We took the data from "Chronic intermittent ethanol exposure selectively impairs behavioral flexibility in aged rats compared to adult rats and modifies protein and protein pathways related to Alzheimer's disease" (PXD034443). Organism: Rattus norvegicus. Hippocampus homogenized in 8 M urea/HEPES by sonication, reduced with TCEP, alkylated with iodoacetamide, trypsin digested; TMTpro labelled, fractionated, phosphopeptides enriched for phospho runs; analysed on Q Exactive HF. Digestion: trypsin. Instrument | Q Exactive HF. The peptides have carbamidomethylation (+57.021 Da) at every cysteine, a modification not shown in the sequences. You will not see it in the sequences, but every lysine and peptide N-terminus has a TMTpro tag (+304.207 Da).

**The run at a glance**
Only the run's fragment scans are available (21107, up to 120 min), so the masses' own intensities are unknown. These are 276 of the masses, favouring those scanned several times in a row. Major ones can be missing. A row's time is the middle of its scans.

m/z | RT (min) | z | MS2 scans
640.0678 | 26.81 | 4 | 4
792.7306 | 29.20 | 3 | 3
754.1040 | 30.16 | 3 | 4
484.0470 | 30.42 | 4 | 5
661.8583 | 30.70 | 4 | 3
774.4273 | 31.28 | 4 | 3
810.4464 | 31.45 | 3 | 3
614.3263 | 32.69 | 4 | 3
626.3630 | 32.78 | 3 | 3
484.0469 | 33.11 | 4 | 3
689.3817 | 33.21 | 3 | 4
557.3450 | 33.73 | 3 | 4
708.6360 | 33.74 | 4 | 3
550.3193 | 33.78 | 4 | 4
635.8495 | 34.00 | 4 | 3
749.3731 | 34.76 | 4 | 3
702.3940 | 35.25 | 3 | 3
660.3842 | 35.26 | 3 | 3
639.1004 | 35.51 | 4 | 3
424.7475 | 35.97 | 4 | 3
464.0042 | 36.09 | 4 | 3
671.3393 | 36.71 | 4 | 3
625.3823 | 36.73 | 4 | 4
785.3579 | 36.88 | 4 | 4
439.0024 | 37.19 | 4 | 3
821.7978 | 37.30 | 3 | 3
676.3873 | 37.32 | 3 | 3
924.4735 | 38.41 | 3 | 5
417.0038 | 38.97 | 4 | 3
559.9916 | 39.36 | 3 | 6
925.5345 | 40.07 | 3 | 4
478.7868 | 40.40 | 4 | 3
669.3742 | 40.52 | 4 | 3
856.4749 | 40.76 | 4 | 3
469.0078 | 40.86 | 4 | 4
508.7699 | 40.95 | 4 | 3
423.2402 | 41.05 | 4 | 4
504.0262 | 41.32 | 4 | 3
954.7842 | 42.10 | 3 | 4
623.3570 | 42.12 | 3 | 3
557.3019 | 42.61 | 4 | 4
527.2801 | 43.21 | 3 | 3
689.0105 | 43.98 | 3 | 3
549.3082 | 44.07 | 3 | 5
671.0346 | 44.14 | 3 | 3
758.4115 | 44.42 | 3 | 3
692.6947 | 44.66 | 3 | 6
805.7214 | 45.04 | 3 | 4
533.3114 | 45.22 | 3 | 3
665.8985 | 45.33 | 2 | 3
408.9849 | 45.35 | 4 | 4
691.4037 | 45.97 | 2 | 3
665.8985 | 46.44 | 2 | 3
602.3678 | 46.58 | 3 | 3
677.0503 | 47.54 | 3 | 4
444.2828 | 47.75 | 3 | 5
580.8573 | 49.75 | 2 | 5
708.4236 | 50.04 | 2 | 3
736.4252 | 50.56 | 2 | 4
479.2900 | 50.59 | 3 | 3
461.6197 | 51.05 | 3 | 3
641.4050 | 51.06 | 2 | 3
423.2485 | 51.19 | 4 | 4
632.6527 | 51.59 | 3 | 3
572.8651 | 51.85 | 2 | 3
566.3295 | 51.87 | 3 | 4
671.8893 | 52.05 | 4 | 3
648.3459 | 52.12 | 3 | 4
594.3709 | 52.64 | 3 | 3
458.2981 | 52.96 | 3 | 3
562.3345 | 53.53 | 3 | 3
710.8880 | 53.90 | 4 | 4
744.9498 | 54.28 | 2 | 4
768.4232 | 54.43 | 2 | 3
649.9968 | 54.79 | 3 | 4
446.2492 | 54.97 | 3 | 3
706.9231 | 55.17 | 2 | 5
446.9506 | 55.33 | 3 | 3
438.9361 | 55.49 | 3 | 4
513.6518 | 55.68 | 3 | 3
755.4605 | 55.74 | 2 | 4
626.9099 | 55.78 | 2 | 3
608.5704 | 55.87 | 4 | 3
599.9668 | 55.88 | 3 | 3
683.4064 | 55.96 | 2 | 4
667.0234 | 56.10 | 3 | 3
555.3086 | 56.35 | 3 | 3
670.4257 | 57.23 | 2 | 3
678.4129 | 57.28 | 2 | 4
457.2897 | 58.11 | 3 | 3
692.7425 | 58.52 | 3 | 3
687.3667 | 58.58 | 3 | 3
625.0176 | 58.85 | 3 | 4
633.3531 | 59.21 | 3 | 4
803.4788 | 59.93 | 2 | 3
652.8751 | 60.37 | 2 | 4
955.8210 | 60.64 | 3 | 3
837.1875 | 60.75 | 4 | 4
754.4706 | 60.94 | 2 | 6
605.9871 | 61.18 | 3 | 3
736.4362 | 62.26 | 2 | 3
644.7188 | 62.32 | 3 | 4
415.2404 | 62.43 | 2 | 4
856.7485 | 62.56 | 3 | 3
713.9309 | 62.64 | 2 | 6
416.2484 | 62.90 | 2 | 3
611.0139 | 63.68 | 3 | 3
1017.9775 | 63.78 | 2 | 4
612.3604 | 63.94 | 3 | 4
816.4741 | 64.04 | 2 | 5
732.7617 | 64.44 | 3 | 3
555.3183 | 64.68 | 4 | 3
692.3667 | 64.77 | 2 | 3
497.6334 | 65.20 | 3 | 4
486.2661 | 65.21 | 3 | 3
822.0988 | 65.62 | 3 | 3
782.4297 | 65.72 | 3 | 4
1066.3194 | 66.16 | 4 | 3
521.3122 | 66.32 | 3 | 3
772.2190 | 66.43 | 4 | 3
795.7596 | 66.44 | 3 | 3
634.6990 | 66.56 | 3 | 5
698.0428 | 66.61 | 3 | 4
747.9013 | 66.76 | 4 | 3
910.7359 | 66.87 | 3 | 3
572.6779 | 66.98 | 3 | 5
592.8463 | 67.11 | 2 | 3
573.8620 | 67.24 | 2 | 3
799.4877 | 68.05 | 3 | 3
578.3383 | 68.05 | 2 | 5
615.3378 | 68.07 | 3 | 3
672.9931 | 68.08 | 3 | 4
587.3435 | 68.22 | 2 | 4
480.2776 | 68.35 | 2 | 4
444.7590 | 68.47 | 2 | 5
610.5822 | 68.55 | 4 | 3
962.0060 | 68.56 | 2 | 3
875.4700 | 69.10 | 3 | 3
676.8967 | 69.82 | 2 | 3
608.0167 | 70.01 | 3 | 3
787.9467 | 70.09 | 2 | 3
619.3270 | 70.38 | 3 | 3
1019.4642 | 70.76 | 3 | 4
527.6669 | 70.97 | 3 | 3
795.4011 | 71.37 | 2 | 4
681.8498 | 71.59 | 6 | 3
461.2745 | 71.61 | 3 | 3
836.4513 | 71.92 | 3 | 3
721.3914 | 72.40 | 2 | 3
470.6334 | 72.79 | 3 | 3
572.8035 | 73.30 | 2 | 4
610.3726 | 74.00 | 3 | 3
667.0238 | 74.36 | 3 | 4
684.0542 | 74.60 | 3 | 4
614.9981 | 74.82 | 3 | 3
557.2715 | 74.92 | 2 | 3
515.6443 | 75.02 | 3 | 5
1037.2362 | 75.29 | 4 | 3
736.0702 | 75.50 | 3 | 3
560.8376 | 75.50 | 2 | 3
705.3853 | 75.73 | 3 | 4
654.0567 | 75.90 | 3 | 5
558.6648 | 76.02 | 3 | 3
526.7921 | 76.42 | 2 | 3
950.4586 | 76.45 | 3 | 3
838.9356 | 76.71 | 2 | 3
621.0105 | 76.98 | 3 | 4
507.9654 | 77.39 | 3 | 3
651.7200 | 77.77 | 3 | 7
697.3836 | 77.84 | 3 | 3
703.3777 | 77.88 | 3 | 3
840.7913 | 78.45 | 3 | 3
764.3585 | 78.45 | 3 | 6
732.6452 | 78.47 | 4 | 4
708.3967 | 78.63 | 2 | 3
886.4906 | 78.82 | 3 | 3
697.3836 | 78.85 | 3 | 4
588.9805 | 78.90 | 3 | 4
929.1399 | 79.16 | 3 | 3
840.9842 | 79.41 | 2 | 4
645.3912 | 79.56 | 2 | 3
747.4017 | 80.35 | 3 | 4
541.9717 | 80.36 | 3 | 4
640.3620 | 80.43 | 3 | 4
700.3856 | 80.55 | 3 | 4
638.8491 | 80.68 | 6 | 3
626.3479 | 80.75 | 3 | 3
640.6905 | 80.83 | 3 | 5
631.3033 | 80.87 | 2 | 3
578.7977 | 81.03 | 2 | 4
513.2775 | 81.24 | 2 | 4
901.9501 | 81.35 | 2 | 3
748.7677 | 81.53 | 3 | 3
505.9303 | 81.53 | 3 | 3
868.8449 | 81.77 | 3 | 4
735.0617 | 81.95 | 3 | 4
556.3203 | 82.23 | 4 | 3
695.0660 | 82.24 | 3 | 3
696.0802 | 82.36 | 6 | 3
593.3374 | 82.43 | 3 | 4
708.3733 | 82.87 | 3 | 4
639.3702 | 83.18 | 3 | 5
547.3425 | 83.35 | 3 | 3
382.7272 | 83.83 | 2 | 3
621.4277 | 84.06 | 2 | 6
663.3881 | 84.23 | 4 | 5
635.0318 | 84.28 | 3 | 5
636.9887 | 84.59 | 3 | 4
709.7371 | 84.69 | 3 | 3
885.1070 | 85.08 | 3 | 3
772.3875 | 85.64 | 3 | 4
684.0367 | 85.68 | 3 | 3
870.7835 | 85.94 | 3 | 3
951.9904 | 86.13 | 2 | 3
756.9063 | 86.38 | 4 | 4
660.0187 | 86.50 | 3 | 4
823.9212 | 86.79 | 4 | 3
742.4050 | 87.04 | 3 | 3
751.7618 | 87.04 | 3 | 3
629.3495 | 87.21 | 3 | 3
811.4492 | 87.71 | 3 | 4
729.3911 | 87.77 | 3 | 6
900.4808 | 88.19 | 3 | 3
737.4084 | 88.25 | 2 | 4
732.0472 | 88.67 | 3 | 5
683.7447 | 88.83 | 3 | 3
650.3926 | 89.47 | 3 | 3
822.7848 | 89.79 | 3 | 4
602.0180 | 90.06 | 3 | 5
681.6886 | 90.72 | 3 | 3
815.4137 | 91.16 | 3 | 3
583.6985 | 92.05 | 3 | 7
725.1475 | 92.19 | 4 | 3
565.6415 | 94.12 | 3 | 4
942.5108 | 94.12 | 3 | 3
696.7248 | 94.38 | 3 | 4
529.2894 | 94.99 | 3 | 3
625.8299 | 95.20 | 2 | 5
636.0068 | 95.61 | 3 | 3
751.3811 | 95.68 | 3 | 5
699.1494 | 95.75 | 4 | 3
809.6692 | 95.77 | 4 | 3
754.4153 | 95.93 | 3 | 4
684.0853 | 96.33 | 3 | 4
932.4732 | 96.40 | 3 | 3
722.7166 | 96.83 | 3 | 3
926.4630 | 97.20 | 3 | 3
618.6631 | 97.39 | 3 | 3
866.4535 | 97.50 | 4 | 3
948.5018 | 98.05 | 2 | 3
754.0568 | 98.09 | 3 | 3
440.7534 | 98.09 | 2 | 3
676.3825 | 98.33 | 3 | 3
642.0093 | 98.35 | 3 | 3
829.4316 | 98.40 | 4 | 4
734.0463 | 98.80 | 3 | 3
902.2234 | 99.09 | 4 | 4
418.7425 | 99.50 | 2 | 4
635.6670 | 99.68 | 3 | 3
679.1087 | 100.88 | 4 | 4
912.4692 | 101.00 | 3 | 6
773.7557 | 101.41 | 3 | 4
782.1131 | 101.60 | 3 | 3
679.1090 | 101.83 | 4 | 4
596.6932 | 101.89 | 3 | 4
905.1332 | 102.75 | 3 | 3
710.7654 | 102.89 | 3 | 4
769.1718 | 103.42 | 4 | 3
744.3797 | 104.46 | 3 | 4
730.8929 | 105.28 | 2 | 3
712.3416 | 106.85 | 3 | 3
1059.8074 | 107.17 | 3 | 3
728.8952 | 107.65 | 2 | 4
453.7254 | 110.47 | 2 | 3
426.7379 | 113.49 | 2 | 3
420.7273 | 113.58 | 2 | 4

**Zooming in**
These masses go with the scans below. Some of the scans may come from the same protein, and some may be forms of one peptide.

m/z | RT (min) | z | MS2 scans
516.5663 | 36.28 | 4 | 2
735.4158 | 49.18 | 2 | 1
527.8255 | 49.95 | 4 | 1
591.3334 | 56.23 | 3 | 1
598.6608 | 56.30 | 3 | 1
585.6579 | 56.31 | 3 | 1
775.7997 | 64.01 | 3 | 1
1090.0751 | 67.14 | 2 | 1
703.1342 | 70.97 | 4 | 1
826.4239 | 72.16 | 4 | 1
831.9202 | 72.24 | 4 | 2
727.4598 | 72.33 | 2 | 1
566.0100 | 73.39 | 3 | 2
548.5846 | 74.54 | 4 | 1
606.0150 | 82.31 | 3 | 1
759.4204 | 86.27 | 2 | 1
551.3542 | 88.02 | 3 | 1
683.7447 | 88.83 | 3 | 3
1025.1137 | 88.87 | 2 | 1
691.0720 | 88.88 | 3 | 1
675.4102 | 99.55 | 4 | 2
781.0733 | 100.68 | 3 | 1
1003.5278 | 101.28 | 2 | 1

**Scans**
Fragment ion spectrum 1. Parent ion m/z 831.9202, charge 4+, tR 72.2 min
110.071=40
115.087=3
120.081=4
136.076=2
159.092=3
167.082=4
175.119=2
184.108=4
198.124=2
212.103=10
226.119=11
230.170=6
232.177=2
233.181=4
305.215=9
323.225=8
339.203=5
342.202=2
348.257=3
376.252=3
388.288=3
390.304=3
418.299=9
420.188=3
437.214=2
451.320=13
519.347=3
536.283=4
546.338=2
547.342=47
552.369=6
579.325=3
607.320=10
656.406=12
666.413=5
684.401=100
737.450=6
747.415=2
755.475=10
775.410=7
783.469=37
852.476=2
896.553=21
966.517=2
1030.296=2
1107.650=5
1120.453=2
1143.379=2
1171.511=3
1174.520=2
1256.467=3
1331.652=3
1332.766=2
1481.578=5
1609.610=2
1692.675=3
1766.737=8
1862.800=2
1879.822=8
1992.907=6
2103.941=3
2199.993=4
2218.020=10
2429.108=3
Peaks accounted for: y1+ +K (451.320); y2+ +T (552.369); y3+ +N (666.413); y4+ +A (737.450); y5+ +D (852.476); y6+ +N (966.517); y12+ (1766.737); y13+ +L (1879.822); y14+ +L (1992.907); y16+ +PQ (2218.020); y18+ +PN (2429.108); b1+ +L (418.299); b2+ +E (547.342); b3+ +H (684.401); b4+ +V (783.469); b5+ +L (896.553); b7+ +PN (1107.650); b9+ +PQ (1332.766); y13-NH3+ (1862.800); y15-NH3+ (2103.941); y16-H2O+ (2199.993); a1+ (390.304); a2+ (519.347); a3+ (656.406); a4+ (755.475); PN-CO internal (184.108); PQ-CO internal (198.124); PN internal (212.103); PQ internal (226.119); PQL internal (339.203); PNPQ internal (437.214); immonium H (110.071); cleaved tag (305.215)
First choice: LEHVLPNPQLLCCDNTQNDANTK and a sodium ion in place of a proton (+21.982 Da), position not fixed by the fragments
Confidence: strong, 90%
Source protein: SH3-containing GRB2-like protein 3-interacting protein 1 (Sgip1, P0DJJ3)

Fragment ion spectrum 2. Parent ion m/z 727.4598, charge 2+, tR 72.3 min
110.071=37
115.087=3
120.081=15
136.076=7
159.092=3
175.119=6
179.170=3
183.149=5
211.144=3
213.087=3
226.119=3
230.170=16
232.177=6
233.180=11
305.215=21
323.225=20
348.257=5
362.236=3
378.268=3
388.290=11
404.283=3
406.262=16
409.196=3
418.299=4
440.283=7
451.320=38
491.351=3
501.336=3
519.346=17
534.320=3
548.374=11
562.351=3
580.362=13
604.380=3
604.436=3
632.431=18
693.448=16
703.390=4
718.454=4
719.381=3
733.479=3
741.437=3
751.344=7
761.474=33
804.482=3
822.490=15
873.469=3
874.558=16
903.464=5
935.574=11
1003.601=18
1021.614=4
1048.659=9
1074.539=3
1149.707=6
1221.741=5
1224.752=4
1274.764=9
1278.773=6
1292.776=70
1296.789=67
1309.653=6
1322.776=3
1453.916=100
Peaks accounted for: y1+ +K (451.320); y2+ +E (580.362); y3+ +L (693.448); y4+ +E (822.490); y5+ +L (935.574); y6+ +L (1048.659); b1+ +T (406.262); b2+ +L (519.346); b3+ +L (632.431); b4+ +E (761.474); b5+ +L (874.558); b6+ +E (1003.601); y2-H2O+ (562.351); y4-H2O+ (804.482); b2-H2O+ (501.336); a1+ (378.268); a2+ (491.351); a3+ (604.436); a4+ (733.479); precursor-H2O++ (718.454); precursor+ (1453.916); cleaved tag (305.215)
First choice: TLLELEK
Confidence: very strong, 99%
Source protein: 3-keto-steroid reductase/17-beta-hydroxysteroid dehydrogenase 7 (Hsd17b7, Q62904)

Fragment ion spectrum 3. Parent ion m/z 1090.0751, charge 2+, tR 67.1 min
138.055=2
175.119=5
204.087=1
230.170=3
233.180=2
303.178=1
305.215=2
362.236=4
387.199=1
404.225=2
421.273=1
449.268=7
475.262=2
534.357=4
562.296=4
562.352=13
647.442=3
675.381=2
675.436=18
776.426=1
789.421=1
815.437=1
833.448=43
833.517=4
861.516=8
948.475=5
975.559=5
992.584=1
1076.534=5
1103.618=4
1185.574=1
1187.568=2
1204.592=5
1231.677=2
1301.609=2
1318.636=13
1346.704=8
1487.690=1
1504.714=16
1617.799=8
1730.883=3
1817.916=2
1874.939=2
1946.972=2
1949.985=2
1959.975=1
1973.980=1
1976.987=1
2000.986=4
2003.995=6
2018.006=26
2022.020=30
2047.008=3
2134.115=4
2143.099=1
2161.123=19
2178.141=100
Peaks accounted for: y1+ +R (175.119); y2+ +Q (303.178); y3+ +T (404.225); y4+ +A (475.262); y5+ +S (562.296); y6+ +L (675.381); y7+ +T (776.426); y8+ +G (833.448); y9+ +D (948.475); y10+ +Q (1076.534); y11+ +Q (1204.592); y12+ +N (1318.636); y13+ +W (1504.714); y14+ +L (1617.799); y15+ +L (1730.883); y16+ +S (1817.916); b1+ +G (362.236); b2+ +S (449.268); b3+ +L (562.352); b4+ +L (675.436); b5+ +W (861.516); b6+ +N (975.559); b7+ +Q (1103.618); b8+ +Q (1231.677); b9+ +D (1346.704); y3-NH3+ (387.199); y8-H2O+ (815.437); y11-NH3+ (1187.568); y12-NH3+ (1301.609); y13-NH3+ (1487.690); a2+ (421.273); a3+ (534.357); a4+ (647.442); a5+ (833.517); cleaved tag (305.215)
First choice: GSLLWNQQDGTLSATQR
Confidence: very strong, 99%
Source protein: ER membrane protein complex subunit 10 (Emc10, Q6AYH6)

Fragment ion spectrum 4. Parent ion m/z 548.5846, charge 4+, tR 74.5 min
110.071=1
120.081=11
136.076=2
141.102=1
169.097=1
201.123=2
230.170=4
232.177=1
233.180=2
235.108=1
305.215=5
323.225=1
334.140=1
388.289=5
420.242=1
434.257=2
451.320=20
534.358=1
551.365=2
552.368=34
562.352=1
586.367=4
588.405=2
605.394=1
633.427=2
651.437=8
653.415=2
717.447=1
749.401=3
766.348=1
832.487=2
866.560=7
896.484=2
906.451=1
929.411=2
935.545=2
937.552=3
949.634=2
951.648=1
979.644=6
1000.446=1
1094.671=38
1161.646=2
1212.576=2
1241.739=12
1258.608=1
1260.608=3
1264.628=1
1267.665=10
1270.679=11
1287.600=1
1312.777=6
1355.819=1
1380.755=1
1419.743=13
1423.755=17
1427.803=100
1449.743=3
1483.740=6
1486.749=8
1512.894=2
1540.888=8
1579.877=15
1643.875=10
Peaks accounted for: y1+ +K (451.320); y2+ +T (552.368); y3+ +V (651.437); b1+ +E (434.257); b2+ +K (866.560); b3+ +I (979.644); b4+ +D (1094.671); b5+ +F (1241.739); b6+ +A (1312.777); b7+ +D (1427.803); b8+ +I (1540.888); y2-H2O+ (534.358); y3-H2O+ (633.427); a3+ (951.648); a8+ (1512.894); VT internal (201.123); DFA internal (334.140); immonium F (120.081); cleaved tag (305.215)
First choice: EKIDFADIVTK
Confidence: very strong, 99%
Source protein: Unconventional myosin-Ie (Myo1e, Q63356)

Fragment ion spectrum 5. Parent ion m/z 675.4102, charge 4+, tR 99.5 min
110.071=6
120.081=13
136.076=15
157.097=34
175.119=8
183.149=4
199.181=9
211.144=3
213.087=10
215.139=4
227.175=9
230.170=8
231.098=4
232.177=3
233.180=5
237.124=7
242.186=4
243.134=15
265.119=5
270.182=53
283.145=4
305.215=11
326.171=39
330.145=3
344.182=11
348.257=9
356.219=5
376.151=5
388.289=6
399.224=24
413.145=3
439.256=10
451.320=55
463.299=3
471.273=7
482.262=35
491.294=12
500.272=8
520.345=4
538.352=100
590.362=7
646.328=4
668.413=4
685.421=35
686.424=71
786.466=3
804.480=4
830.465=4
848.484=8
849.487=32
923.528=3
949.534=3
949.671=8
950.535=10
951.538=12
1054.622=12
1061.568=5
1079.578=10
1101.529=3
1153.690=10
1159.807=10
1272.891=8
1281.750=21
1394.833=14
Peaks accounted for: y1+ +K (451.320); y6++ (491.294); b5+ (804.480); b6++ +H (471.273); b7+ +L (1054.622); b8+ +V (1153.690); b9+ +Q (1281.750); b10+ +L (1394.833); b5-H2O+ (786.466); b6-H2O+ (923.528); immonium H (110.071); cleaved tag (305.215)
First choice: EVLASHLVQLIPILVNGM(ox)K
Confidence: strong, 90%
Source protein: Transportin 2 (Tnpo2, D3ZER6)

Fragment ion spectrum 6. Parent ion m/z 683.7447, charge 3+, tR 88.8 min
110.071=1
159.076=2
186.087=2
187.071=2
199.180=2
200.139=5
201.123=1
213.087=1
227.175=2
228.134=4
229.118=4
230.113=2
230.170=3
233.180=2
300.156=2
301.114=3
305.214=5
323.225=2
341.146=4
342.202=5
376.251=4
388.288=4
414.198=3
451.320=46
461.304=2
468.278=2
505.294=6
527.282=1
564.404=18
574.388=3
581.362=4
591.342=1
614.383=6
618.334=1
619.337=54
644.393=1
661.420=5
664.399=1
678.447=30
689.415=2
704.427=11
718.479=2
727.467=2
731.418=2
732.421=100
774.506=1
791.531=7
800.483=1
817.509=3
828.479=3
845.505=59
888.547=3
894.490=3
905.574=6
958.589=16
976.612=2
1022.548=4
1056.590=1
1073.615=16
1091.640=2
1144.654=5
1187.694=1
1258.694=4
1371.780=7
Peaks accounted for: y1+ +K (451.320); y2+ +I (564.404); y3+ +N (678.447); y4+ +L (791.531); y5+ +N (905.574); y6+ +A (976.612); y7+ +D (1091.640); b1+ +A (376.251); b2+ +E (505.294); b3+ +N (619.337); b4+ +L (732.421); b5+ +L (845.505); b6+ +L (958.589); b7+ +D (1073.615); b8+ +A (1144.654); b9+ +N (1258.694); b10+ +L (1371.780); y3-NH3+ (661.420); y4-NH3+ (774.506); y5-NH3+ (888.547); y8-NH3+ (1187.694); b5-NH3+ (828.479); b7-NH3+ (1056.590); a3+ (591.342); a4+ (704.427); a5+ (817.509); DA-CO internal (159.076); AN internal (186.087); DA internal (187.071); LL-CO internal (199.180); NL-CO internal (200.139); LD-CO internal (201.123); LL internal (227.175); NL internal (228.134); LD internal (229.118); LDA internal (300.156); DAN internal (301.114); LLD internal (342.202); LDAN internal (414.198); cleaved tag (305.214)
First choice: AENLLLDANLNIK
Confidence: very strong, 99%
Source protein: Serine/threonine-protein kinase SIK3 (Sik3, M0RD40)

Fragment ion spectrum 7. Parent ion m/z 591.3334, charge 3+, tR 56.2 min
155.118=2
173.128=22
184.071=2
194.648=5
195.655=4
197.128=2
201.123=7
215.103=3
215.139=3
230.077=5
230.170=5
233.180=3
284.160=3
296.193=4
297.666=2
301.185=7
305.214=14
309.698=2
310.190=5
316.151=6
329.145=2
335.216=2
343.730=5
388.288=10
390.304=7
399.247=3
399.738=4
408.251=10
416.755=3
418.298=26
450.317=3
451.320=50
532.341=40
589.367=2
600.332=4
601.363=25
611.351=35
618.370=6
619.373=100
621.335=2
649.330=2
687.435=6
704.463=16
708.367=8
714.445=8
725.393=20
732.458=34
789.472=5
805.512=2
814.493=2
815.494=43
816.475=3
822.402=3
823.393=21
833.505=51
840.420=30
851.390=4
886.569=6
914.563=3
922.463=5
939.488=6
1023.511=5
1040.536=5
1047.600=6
Peaks accounted for: y1+ +K (451.320); y2+ +C (611.351); y3+ +N (725.393); y4+ +D (840.420); y5+ +V (939.488); y6+ +T (1040.536); b1+ +I (418.298); b2+ +N (532.341); b3+ +S (619.373); b4+ +I (732.458); b5+ +T (833.505); b7+ +VD (1047.600); y2-NH3++ (297.666); y3-NH3+ (708.367); y4-H2O+ (822.402); y4-NH3+ (823.393); y5-NH3+ (922.463); y6-NH3+ (1023.511); b3-H2O+ (601.363); b4-H2O+ (714.445); b5-H2O+ (815.494); b5-NH3+ (816.475); b6-H2O+ (914.563); a1+ (390.304); a4+ (704.463); a5+ (805.512); SI-CO internal (173.128); IT-H2O internal (197.128); SI internal (201.123); VD internal (215.103); IT internal (215.139); DN internal (230.077); TVD internal (316.151); VDN internal (329.145); cleaved tag (305.214)
First choice: INSITVDNCK
Confidence: very strong, 99%
Source protein: Adenylyl cyclase-associated protein 1 (Cap1, Q08163)

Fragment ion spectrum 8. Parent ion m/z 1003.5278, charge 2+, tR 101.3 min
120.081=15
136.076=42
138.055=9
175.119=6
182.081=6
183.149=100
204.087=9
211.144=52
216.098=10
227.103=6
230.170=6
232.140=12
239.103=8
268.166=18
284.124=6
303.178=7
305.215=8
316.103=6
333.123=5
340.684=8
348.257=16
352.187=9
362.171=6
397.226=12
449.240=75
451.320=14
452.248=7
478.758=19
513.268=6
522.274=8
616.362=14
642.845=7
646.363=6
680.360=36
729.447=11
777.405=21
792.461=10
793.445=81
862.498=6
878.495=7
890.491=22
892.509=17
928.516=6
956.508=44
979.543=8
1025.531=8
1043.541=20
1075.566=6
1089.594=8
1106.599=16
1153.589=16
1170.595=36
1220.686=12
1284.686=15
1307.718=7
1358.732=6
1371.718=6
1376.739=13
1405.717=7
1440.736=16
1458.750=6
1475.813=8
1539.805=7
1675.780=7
Peaks accounted for: y1+ +Y (182.081); y2+ +G (239.103); y3+ +I (352.187); y4+ +P (449.240); b1+ +M(ox) (452.248); b3+ +LD (680.360); b4+ +L (793.445); b5+ +Y (956.508); b6+ +S (1043.541); b8+ +QI (1284.686); b9+ +S (1371.718); b10+ +S (1458.750); b3-CH4SO+ (616.362); b4-CH4SO+ (729.447); b5-CH4SO+ (892.509); b6-CH4SO+ (979.543); b6-H2O+ (1025.531); b7-H2O+ (1153.589); b8-CH4SO+ (1220.686); b9-CH4SO+ (1307.718); b10-H2O+ (1440.736); b11-H2O+ (1539.805); a5+ (928.516); PIG internal (268.166); immonium Y (136.076); cleaved tag (305.215)
First choice: M(ox)LDLYSQISSVPIGY
Confidence: very strong, 99%
Source protein: 4-aminobutyrate aminotransferase, mitochondrial (Abat, P50554)

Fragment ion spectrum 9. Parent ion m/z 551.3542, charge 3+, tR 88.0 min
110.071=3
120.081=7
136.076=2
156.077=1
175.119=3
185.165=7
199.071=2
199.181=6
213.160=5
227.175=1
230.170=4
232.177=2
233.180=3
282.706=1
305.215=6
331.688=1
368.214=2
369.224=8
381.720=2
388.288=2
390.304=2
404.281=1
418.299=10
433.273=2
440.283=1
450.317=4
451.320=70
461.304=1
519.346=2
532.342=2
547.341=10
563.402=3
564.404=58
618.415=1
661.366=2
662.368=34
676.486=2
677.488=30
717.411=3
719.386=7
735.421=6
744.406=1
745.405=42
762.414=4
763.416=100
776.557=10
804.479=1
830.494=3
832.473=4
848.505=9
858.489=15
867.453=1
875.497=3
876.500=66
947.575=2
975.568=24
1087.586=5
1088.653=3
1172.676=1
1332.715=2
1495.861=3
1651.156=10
Peaks accounted for: y1+ +K (451.320); y2+ +I (564.404); y2++ (282.706); y3+ +L (677.488); y4+ +V (776.557); b1+ +L (418.299); b2+ +E (547.341); b3+ +D (662.368); b4+ +T (763.416); b5+ +I (876.500); b6+ +V (975.568); b7+ +L (1088.653); b4-H2O+ (745.405); b5-H2O+ (858.489); a1+ (390.304); a2+ (519.346); a4+ (735.421); a5+ (848.505); a6+ (947.575); IV-CO internal (185.165); LI-CO internal (199.181); IV internal (213.160); LI internal (227.175); cleaved tag (305.215)
First choice: LEDTIVLIK
Confidence: very strong, 99%
Source protein: Protein arginine N-methyltransferase 3 (Prmt3, O70467)

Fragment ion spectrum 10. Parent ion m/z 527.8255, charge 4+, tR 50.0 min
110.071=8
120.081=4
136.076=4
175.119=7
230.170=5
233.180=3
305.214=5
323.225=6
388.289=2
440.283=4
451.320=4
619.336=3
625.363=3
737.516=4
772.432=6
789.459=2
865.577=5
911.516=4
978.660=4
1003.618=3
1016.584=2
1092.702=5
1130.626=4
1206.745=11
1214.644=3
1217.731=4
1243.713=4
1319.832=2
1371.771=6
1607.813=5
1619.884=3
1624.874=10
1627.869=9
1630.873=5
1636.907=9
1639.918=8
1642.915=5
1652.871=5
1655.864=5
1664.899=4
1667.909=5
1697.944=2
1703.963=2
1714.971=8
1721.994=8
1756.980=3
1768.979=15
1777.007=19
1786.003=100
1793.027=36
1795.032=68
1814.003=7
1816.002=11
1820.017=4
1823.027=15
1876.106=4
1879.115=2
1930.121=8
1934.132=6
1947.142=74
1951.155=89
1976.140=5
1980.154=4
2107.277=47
Peaks accounted for: no assignments
First choice: none found

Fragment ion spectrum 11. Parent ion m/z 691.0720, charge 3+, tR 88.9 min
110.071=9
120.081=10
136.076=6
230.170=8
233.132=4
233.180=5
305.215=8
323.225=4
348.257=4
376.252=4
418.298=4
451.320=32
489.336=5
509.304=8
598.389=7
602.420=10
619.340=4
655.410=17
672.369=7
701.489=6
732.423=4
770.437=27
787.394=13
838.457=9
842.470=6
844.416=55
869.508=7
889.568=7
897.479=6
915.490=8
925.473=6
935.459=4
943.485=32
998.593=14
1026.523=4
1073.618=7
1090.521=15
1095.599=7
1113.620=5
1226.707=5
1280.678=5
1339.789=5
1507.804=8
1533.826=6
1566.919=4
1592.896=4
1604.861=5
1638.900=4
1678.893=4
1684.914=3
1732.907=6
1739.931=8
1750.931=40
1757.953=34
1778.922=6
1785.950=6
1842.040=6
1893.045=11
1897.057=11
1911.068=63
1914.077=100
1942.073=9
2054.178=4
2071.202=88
Peaks accounted for: no assignments
First choice: not identified

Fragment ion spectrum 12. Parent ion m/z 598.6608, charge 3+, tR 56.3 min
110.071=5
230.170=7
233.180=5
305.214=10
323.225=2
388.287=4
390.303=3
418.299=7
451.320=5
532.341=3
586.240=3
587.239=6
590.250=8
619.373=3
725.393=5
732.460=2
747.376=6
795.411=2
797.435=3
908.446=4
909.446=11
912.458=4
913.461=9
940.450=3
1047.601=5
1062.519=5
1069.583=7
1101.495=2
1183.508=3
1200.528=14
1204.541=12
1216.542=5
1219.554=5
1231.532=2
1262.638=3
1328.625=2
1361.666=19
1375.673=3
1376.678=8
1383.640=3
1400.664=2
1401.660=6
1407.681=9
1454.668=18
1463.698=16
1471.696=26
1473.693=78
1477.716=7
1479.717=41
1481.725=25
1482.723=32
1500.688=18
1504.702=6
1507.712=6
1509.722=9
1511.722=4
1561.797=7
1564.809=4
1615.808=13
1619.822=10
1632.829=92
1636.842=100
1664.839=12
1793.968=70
Peaks accounted for: y1+ +K (451.320); y3+ +NC (725.393); y6+ +TVD(na) (1062.519); y8+ +SI (1262.638); y9+ +N (1376.678); b1+ +I (418.299); b2+ +N (532.341); b3+ +S (619.373); b4+ +I (732.460); b7+ +TVD(na) (1069.583); a1+ (390.303); precursor+ (1793.968); cleaved tag (305.214)
First choice: INSITVDNCK with a sodium ion in place of a proton (+21.982 Da); the site is not settled
Confidence: weak, 40%
Source protein: Adenylyl cyclase-associated protein 1 (Cap1, Q08163), if the peptide is right

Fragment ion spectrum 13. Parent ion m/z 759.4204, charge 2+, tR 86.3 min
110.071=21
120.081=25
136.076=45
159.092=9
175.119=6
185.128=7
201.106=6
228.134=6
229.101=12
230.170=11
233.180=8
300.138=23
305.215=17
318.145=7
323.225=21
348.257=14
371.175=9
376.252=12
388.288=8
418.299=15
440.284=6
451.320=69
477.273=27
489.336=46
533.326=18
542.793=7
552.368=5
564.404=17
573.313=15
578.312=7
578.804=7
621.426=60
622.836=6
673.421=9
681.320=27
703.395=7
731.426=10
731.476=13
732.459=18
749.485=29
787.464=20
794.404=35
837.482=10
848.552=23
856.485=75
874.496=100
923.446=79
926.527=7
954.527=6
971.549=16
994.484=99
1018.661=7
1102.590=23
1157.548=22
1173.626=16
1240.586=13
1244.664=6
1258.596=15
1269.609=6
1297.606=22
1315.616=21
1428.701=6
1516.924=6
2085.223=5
Peaks accounted for: b1+ +A (376.252); b2+ +L (489.336); b4+ +PS (673.421); b5+ +N (787.464); b6+ +S (874.496); b7+ +P (971.549); b8+ +M (1102.590); b9+ +A (1173.626); b10+ +A (1244.664); b6-H2O+ (856.485); b7-NH3+ (954.527); a1+ (348.257); PMA internal (300.138); PMAA internal (371.175); cleaved tag (305.215)
First choice: ALPSNSPMAALAA
Confidence: very strong, 99%
Source protein: Vesicle-associated membrane protein-associated protein B (Vapb, Q9Z269)

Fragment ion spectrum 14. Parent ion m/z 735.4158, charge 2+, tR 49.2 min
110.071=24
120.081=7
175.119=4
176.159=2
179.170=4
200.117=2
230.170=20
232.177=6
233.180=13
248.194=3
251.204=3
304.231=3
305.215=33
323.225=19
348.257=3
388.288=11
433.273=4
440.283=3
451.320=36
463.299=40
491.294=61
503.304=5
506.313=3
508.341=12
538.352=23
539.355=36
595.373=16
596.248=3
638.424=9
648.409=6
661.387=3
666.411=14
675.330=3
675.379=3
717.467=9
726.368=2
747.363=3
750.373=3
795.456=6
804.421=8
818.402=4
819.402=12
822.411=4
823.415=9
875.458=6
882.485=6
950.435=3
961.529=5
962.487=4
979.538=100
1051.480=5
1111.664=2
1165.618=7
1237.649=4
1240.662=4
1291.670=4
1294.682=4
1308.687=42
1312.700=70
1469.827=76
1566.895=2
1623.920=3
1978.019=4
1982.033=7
Peaks accounted for: y1+ +K (451.320); y2+ +G (508.341); y3+ +S (595.373); y4+ +A (666.411); y5+ +E (795.456); y6+ +S (882.485); y7+ +P (979.538); b1+ +W (491.294); b3+ +PS (675.379); b4+ +E (804.421); b5+ +A (875.458); b6+ +S (962.487); y7-H2O+ (961.529); a1+ (463.299); precursor+ (1469.827); cleaved tag (305.215)
First choice: WPSEASGK
Confidence: very strong, 99%
Source protein: MIA SH3 domain ER export factor 3 (Mia3, A0ABK0LMS4)

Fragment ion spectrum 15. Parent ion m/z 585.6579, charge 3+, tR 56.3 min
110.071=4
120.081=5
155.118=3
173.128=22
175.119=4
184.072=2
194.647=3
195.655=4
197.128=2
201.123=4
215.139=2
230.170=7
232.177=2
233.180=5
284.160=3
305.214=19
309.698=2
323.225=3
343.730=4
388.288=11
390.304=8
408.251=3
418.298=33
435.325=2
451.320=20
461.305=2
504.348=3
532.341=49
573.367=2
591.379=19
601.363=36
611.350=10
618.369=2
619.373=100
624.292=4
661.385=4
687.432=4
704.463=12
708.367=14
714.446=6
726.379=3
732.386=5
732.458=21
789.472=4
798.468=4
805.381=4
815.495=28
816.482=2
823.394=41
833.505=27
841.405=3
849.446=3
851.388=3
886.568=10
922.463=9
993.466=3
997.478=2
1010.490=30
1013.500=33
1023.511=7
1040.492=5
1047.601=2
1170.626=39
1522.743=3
Relative to scan 7, this peptide measures about 17.03 Da lighter. Shared peaks include scan 7's b1+, b2+, b3+, b4+, b5+, b7+, y1+ and y2+. Shifted by that mass: that scan's y3+ to 708.367, y4+ to 823.394, y5+ to 922.463, y6+ to 1023.511.
Peaks accounted for: y1+ +K (451.320); y2+ +C (611.350); y3+ +N(-nh3) (708.367); y4+ +D (823.394); y5+ +V (922.463); y6+ +T (1023.511); b1+ +I (418.298); b2+ +N (532.341); b3+ +S (619.373); b4+ +I (732.458); b5+ +T (833.505); b7+ +VD (1047.601); y4-H2O+ (805.381); b3-H2O+ (601.363); b4-H2O+ (714.446); b5-H2O+ (815.495); b5-NH3+ (816.482); a1+ (390.304); a2+ (504.348); a3+ (591.379); a4+ (704.463); SI-CO internal (173.128); IT-H2O internal (197.128); SI internal (201.123); IT internal (215.139); cleaved tag (305.214)
First choice: INSITVDN(-nh3)CK
Confidence: strong, 90%
Source protein: Adenylyl cyclase-associated protein 1 (Cap1, Q08163)

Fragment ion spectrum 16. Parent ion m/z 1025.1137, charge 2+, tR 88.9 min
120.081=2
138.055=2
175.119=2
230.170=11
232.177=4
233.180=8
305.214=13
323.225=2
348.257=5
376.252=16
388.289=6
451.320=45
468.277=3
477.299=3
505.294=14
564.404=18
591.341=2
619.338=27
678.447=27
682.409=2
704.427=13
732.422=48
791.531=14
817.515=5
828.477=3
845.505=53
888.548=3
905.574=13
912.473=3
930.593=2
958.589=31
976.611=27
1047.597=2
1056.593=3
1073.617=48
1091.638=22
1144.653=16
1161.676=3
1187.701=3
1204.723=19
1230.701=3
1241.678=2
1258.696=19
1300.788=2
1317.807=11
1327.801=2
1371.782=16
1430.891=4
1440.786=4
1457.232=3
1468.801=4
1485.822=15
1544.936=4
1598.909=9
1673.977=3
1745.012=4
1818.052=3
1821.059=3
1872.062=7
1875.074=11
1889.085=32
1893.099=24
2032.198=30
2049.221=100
Same neutral mass as scan 6, in a different charge state and at about the same time. The peaks in common include scan 6's b10+, y1+, y2+, y3+, y4+, y5+, y6+ and y7+.
Peaks accounted for: y1+ +K (451.320); y2+ +I (564.404); y3+ +N (678.447); y4+ +L (791.531); y5+ +N (905.574); y6+ +A (976.611); y7+ +D (1091.638); y8+ +L (1204.723); y9+ +L (1317.807); y10+ +L (1430.891); y11+ +N (1544.936); y12+ +E (1673.977); b1+ +A (376.252); b2+ +E (505.294); b3+ +N (619.338); b4+ +L (732.422); b5+ +L (845.505); b6+ +L (958.589); b7+ +D (1073.617); b8+ +A (1144.653); b9+ +N (1258.696); b10+ +L (1371.782); b11+ +N (1485.822); b12+ +I (1598.909); y5-NH3+ (888.548); y8-NH3+ (1187.701); y9-NH3+ (1300.788); b5-NH3+ (828.477); b7-NH3+ (1056.593); b9-NH3+ (1241.678); b11-NH3+ (1468.801); a1+ (348.257); a2+ (477.299); a3+ (591.341); a4+ (704.427); a5+ (817.515); a6+ (930.593); a9+ (1230.701); precursor+ (2049.221); cleaved tag (305.214)
First choice: AENLLLDANLNIK
Confidence: very strong, 99%
Source protein: Serine/threonine-protein kinase SIK3 (Sik3, M0RD40)

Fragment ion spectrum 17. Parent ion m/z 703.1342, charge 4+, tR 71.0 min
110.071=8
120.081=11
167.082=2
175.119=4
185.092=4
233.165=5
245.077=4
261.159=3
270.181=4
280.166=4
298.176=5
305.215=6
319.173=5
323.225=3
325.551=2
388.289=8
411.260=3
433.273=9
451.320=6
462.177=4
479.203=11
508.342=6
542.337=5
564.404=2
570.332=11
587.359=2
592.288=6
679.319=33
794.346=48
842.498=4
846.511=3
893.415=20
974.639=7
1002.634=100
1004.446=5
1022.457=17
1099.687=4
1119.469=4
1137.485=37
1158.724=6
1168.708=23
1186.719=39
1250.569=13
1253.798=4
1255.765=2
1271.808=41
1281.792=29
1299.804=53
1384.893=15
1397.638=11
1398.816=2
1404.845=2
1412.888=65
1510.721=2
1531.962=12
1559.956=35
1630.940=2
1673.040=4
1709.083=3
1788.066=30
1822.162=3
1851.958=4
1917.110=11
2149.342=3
Peaks accounted for: y1+ +R (175.119); y3+ +GS (319.173); y4+ +C (479.203); y5+ +L (592.288); y6+ +S (679.319); y7+ +D (794.346); y8+ +V (893.415); y9+ +E (1022.457); y10+ +D (1137.485); y11+ +I (1250.569); y12+ +F (1397.638); y13+ +I (1510.721); b1+ +Q (433.273); b2+ +H (570.332); b3+ +K (1002.634); b4+ +P (1099.687); b5+ +S (1186.719); b6+ +I (1299.804); b7+ +I (1412.888); b8+ +F (1559.956); b9+ +I (1673.040); b10+ +D (1788.066); b11+ +E (1917.110); y4-NH3+ (462.177); y9-H2O+ (1004.446); y10-H2O+ (1119.469); b5-H2O+ (1168.708); b6-H2O+ (1281.792); a2+ (542.337); a3+ (974.639); a5+ (1158.724); a6+ (1271.808); a7+ (1384.893); a8+ (1531.962); PS-H2O internal (167.082); PS internal (185.092); IF-CO internal (233.165); DE internal (245.077); IF internal (261.159); PSI-H2O internal (280.166); PSI internal (298.176); PSII internal (411.260); immonium H (110.071); immonium F (120.081); cleaved tag (305.215)
First choice: QHKPSIIFIDEVDSLCGSR
Confidence: very strong, 99%
Source protein: Vacuolar protein sorting-associated protein 4A (Vps4a, Q793F9)

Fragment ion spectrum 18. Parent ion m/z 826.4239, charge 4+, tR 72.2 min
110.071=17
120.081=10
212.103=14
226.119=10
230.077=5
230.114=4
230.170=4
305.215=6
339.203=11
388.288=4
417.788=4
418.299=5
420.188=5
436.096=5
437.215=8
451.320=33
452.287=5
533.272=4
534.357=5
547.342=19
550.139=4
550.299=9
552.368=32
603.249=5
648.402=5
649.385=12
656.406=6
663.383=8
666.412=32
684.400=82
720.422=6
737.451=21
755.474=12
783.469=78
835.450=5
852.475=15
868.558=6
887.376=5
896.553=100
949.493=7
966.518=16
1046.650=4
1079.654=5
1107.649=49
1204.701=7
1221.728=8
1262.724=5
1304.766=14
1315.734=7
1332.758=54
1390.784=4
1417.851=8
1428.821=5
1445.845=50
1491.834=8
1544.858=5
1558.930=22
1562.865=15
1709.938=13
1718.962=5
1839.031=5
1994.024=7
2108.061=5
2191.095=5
Against scan 1, this peptide measures about 21.99 Da lighter. Shared peaks include scan 1's b7+, b9+, y1+, y2+, y3+, y4+, y5+ and y6+.
Peaks accounted for: y1+ +K (451.320); y2+ +T (552.368); y3+ +N (666.412); y4+ +A (737.451); y5+ +D (852.475); y6+ +N (966.518); b1+ +L (418.299); b2+ +E (547.342); b3+ +H (684.400); b4+ +V (783.469); b5+ +L (896.553); b7+ +PN (1107.649); b8+ +P (1204.701); b9+ +Q (1332.758); b10+ +L (1445.845); b11+ +L (1558.930); b12+ +C (1718.962); b14+ +CD (1994.024); b15+ +N (2108.061); y2-H2O+ (534.357); y3-H2O+ (648.402); y3-NH3+ (649.385); y4-NH3+ (720.422); y5-NH3+ (835.450); y6-NH3+ (949.493); b9-NH3+ (1315.734); b10-NH3+ (1428.821); b16-H2O+ (2191.095); a3+ (656.406); a4+ (755.474); a5+ (868.558); a7+ (1079.654); a9+ (1304.766); a10+ (1417.851); PN internal (212.103); PQ internal (226.119); DN internal (230.077); TQ internal (230.114); PQL internal (339.203); CCD internal (436.096); PNPQ internal (437.215); PQLL internal (452.287); CCDN internal (550.139); PNPQL internal (550.299); PNPQLL internal (663.383); immonium H (110.071); cleaved tag (305.215)
First choice: LEHVLPNPQLLCCDNTQNDANTK
Confidence: very strong, 99%
Source protein: SH3-containing GRB2-like protein 3-interacting protein 1 (Sgip1, P0DJJ3)

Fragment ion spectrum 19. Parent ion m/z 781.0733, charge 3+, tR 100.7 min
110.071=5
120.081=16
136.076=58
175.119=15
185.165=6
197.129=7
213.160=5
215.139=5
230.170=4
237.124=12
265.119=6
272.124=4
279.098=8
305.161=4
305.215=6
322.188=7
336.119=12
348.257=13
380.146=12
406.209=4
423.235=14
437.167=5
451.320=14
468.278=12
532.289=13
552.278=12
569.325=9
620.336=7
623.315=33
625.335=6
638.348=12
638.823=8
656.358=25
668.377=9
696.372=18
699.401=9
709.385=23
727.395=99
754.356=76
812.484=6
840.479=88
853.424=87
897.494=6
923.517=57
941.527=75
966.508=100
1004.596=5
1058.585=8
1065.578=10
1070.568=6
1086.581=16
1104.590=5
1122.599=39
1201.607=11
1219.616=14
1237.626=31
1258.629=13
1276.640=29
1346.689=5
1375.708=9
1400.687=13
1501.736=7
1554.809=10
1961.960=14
Peaks accounted for: y1+ +R (175.119); y2+ +F (322.188); y3+ +T (423.235); y4+ +E (552.278); y5+ +A (623.315); y6+ +M (754.356); y7+ +V (853.424); y8+ +L (966.508); y9+ +V (1065.578); y10+ +G (1122.599); y11+ +D (1237.626); y12+ +Y (1400.687); y13+ +T (1501.736); b1+ +Y (468.278); b2+ +T (569.325); b3+ +S (656.358); b4+ +A (727.395); b5+ +L (840.479); b6+ +T (941.527); b7+ +Y (1104.590); b8+ +D (1219.616); b9+ +G (1276.640); b10+ +V (1375.708); y2-NH3+ (305.161); y3-NH3+ (406.209); b3-H2O+ (638.348); b4-H2O+ (709.385); b6-H2O+ (923.517); b7-H2O+ (1086.581); b8-H2O+ (1201.607); b9-H2O+ (1258.629); a4+ (699.401); a5+ (812.484); VL-CO internal (185.165); LT-H2O internal (197.129); VL internal (213.160); LT internal (215.139); TY-CO internal (237.124); TY internal (265.119); DGV internal (272.124); YD internal (279.098); YDG internal (336.119); TYD internal (380.146); TYDG internal (437.167); immonium F (120.081); immonium Y (136.076); cleaved tag (305.215)
First choice: YTSALTYDGVLVMAETFR
Confidence: very strong, 99%
Source protein: Glutamate receptor 4 (Gria4, P19493)

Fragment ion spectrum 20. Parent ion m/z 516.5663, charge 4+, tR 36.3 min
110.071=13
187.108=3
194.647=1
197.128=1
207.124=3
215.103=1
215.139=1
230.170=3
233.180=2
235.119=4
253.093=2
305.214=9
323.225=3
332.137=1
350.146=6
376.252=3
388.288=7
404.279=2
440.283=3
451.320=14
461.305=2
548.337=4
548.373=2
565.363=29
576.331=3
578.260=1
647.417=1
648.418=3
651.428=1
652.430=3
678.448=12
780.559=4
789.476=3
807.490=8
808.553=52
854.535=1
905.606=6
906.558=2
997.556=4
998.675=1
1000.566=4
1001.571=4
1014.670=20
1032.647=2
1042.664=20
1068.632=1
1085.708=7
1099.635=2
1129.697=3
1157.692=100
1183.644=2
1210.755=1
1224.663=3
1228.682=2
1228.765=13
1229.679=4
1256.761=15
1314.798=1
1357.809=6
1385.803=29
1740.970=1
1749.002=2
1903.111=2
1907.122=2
Peaks accounted for: y1+ +K (451.320); y2+ +N (565.363); y3+ +I (678.448); y4+ +E (807.490); y5+ +V (906.558); b1+ +A (376.252); b2+ +K (808.553); b3+ +P (905.606); b4+ +H (1042.664); b5+ +D (1157.692); b6+ +V (1256.761); b7+ +E (1385.803); y2-NH3+ (548.337); y4-H2O+ (789.476); a2+ (780.559); a4+ (1014.670); a5+ (1129.697); a6+ (1228.765); a7+ (1357.809); DV-CO internal (187.108); PH-CO internal (207.124); DV internal (215.103); PH internal (235.119); HD internal (253.093); PHD internal (350.146); PHDVE internal (578.260); immonium H (110.071); cleaved tag (305.214)
First choice: AKPHDVEINK
Confidence: very strong, 99%
Source protein: Vesicle-associated membrane protein-associated protein B (Vapb, Q9Z269)

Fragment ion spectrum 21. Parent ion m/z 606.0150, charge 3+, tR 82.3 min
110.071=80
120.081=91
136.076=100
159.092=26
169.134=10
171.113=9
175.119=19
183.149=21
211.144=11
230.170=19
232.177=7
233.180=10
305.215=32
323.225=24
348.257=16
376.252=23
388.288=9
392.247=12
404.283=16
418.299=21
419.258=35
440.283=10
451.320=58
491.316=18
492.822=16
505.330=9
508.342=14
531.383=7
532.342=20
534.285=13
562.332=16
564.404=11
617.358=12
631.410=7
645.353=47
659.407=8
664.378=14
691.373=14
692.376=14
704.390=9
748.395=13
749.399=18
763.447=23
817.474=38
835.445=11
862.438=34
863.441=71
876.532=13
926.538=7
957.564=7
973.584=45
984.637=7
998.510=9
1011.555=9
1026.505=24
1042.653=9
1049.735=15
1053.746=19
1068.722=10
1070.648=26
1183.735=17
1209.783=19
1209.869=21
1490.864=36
Peaks accounted for: y1+ +R (175.119); y5+ (664.378); y6+ +V (763.447); y7+ +L (876.532); y8+ +P (973.584); b2+ +GG (419.258); b4+ +PE (645.353); a4+ (617.358); immonium F (120.081); cleaved tag (305.215)
First choice: GGPEPTPLVQTFLR
Confidence: very strong, 99%
Source protein: Vitamin K-dependent gamma-carboxylase (Ggcx, O88496)

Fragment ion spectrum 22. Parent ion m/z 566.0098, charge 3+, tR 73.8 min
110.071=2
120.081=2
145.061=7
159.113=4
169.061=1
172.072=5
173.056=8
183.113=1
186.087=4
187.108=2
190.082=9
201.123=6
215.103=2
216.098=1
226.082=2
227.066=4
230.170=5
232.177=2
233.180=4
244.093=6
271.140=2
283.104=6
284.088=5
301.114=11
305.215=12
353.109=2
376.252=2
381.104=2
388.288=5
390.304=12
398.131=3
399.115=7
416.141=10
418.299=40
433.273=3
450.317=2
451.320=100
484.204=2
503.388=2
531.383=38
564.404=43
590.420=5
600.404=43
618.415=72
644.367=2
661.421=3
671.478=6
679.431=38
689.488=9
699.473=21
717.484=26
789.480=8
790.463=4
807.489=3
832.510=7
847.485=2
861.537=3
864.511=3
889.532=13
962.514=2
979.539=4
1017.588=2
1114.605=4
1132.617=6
Peaks accounted for: y1+ +K (451.320); y2+ +L (564.404); y3+ +D (679.431); y4+ +Q (807.489); y5+ +G (864.511); y6+ +N(deam) (979.539); b1+ +I (418.299); b2+ +L (531.383); b3+ +S (618.415); b4+ +V (717.484); b5+ +N(deam) (832.510); b6+ +G (889.532); b7+ +Q (1017.588); b8+ +D (1132.617); y3-H2O+ (661.421); y4-H2O+ (789.480); y4-NH3+ (790.463); y5-NH3+ (847.485); y6-NH3+ (962.514); b3-H2O+ (600.404); b4-H2O+ (699.473); b8-H2O+ (1114.605); a1+ (390.304); a2+ (503.388); a3+ (590.420); a4+ (689.488); a6+ (861.537); N(deam)G-CO internal (145.061); SV-CO internal (159.113); N(deam)G internal (173.056); LS-H2O internal (183.113); GQ internal (186.087); SV internal (187.108); LS internal (201.123); VN(deam) internal (215.103); QD-CO internal (216.098); QD internal (244.093); N(deam)GQ internal (301.114); N(deam)GQD internal (416.141); cleaved tag (305.215)
First choice: ILSVN(deam)GQDLK
Confidence: very strong, 99%
Source protein: Synaptojanin-2-binding protein (Synj2bp, Q9WVJ4)

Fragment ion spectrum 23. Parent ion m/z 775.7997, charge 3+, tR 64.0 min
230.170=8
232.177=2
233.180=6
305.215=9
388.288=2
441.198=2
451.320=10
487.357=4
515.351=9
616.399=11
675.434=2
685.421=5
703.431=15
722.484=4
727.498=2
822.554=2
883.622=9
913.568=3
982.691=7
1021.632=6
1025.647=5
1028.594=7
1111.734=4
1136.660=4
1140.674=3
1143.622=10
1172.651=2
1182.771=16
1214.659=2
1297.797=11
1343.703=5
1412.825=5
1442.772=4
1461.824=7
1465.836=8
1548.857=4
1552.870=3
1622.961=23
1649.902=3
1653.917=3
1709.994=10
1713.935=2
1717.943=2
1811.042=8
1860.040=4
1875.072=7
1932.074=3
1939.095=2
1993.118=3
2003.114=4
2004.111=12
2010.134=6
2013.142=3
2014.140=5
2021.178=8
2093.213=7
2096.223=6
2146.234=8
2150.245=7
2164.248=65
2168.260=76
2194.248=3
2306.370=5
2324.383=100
Peaks accounted for: y1+ +K (451.320); y2+ +K (883.622); y3+ +V (982.691); y4+ +E (1111.734); y5+ +A (1182.771); y6+ +D (1297.797); y7+ +D (1412.825); y9+ +PL (1622.961); y10+ +S (1709.994); y11+ +T (1811.042); b2+ +PL (515.351); b3+ +T (616.399); b4+ +S (703.431); b6+ +PL (913.568); b7+ +D (1028.594); b8+ +D (1143.622); b9+ +A (1214.659); b10+ +E (1343.703); b11+ +V (1442.772); b12+ +K (1875.072); b4-H2O+ (685.421); a2+ (487.357); a4+ (675.434); PLDD internal (441.198); cleaved tag (305.215)
First choice: PLTSPLDDAEVKK
Confidence: very strong, 99%
Source protein: Vesicle-associated membrane protein-associated protein B (Vapb, Q9Z269)

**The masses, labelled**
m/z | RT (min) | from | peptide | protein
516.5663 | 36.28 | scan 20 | AKPHDVEINK | Vapb
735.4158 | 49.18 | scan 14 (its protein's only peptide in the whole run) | WPSEASGK | Mia3 (rests on one peptide)
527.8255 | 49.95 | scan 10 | unknown | -
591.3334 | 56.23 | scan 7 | INSITVDNCK | Cap1
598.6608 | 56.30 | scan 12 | INSITVDNCK with a sodium ion in place of a proton (+21.982 Da) (unlocalised) (only a guess) | Cap1, if the peptide is right
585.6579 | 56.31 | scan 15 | INSITVDN(-nh3)CK | Cap1
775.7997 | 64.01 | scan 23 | PLTSPLDDAEVKK | Vapb
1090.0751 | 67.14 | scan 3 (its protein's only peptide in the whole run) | GSLLWNQQDGTLSATQR | Emc10 (rests on one peptide)
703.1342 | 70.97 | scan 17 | QHKPSIIFIDEVDSLCGSR | Vps4a
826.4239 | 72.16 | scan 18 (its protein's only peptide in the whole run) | LEHVLPNPQLLCCDNTQNDANTK | Sgip1 (rests on one peptide)
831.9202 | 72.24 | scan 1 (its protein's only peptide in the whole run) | LEHVLPNPQLLCCDNTQNDANTK and a sodium ion in place of a proton (+21.982 Da), position not fixed by the fragments | Sgip1 (rests on one peptide)
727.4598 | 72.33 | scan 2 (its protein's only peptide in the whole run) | TLLELEK | Hsd17b7 (rests on one peptide)
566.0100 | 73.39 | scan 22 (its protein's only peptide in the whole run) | ILSVN(deam)GQDLK | Synj2bp (rests on one peptide)
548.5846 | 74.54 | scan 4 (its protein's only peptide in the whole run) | EKIDFADIVTK | Myo1e (rests on one peptide)
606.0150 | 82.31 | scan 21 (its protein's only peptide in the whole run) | GGPEPTPLVQTFLR | Ggcx (rests on one peptide)
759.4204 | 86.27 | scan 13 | ALPSNSPMAALAA | Vapb
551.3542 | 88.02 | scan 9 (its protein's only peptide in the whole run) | LEDTIVLIK | Prmt3 (rests on one peptide)
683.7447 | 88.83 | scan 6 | AENLLLDANLNIK | Sik3
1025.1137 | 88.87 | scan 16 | AENLLLDANLNIK | Sik3
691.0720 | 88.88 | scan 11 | unknown | -
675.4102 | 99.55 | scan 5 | EVLASHLVQLIPILVNGM(ox)K | Tnpo2
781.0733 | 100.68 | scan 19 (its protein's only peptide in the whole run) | YTSALTYDGVLVMAETFR | Gria4 (rests on one peptide)
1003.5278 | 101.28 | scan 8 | M(ox)LDLYSQISSVPIGY | Abat

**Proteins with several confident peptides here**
- Scans 13, 20 and 23: 3 peptides of Vesicle-associated membrane protein-associated protein B (Vapb, Q9Z269). These scans cover residues 130-139, 156-168 and 201-213 of its 243 residues.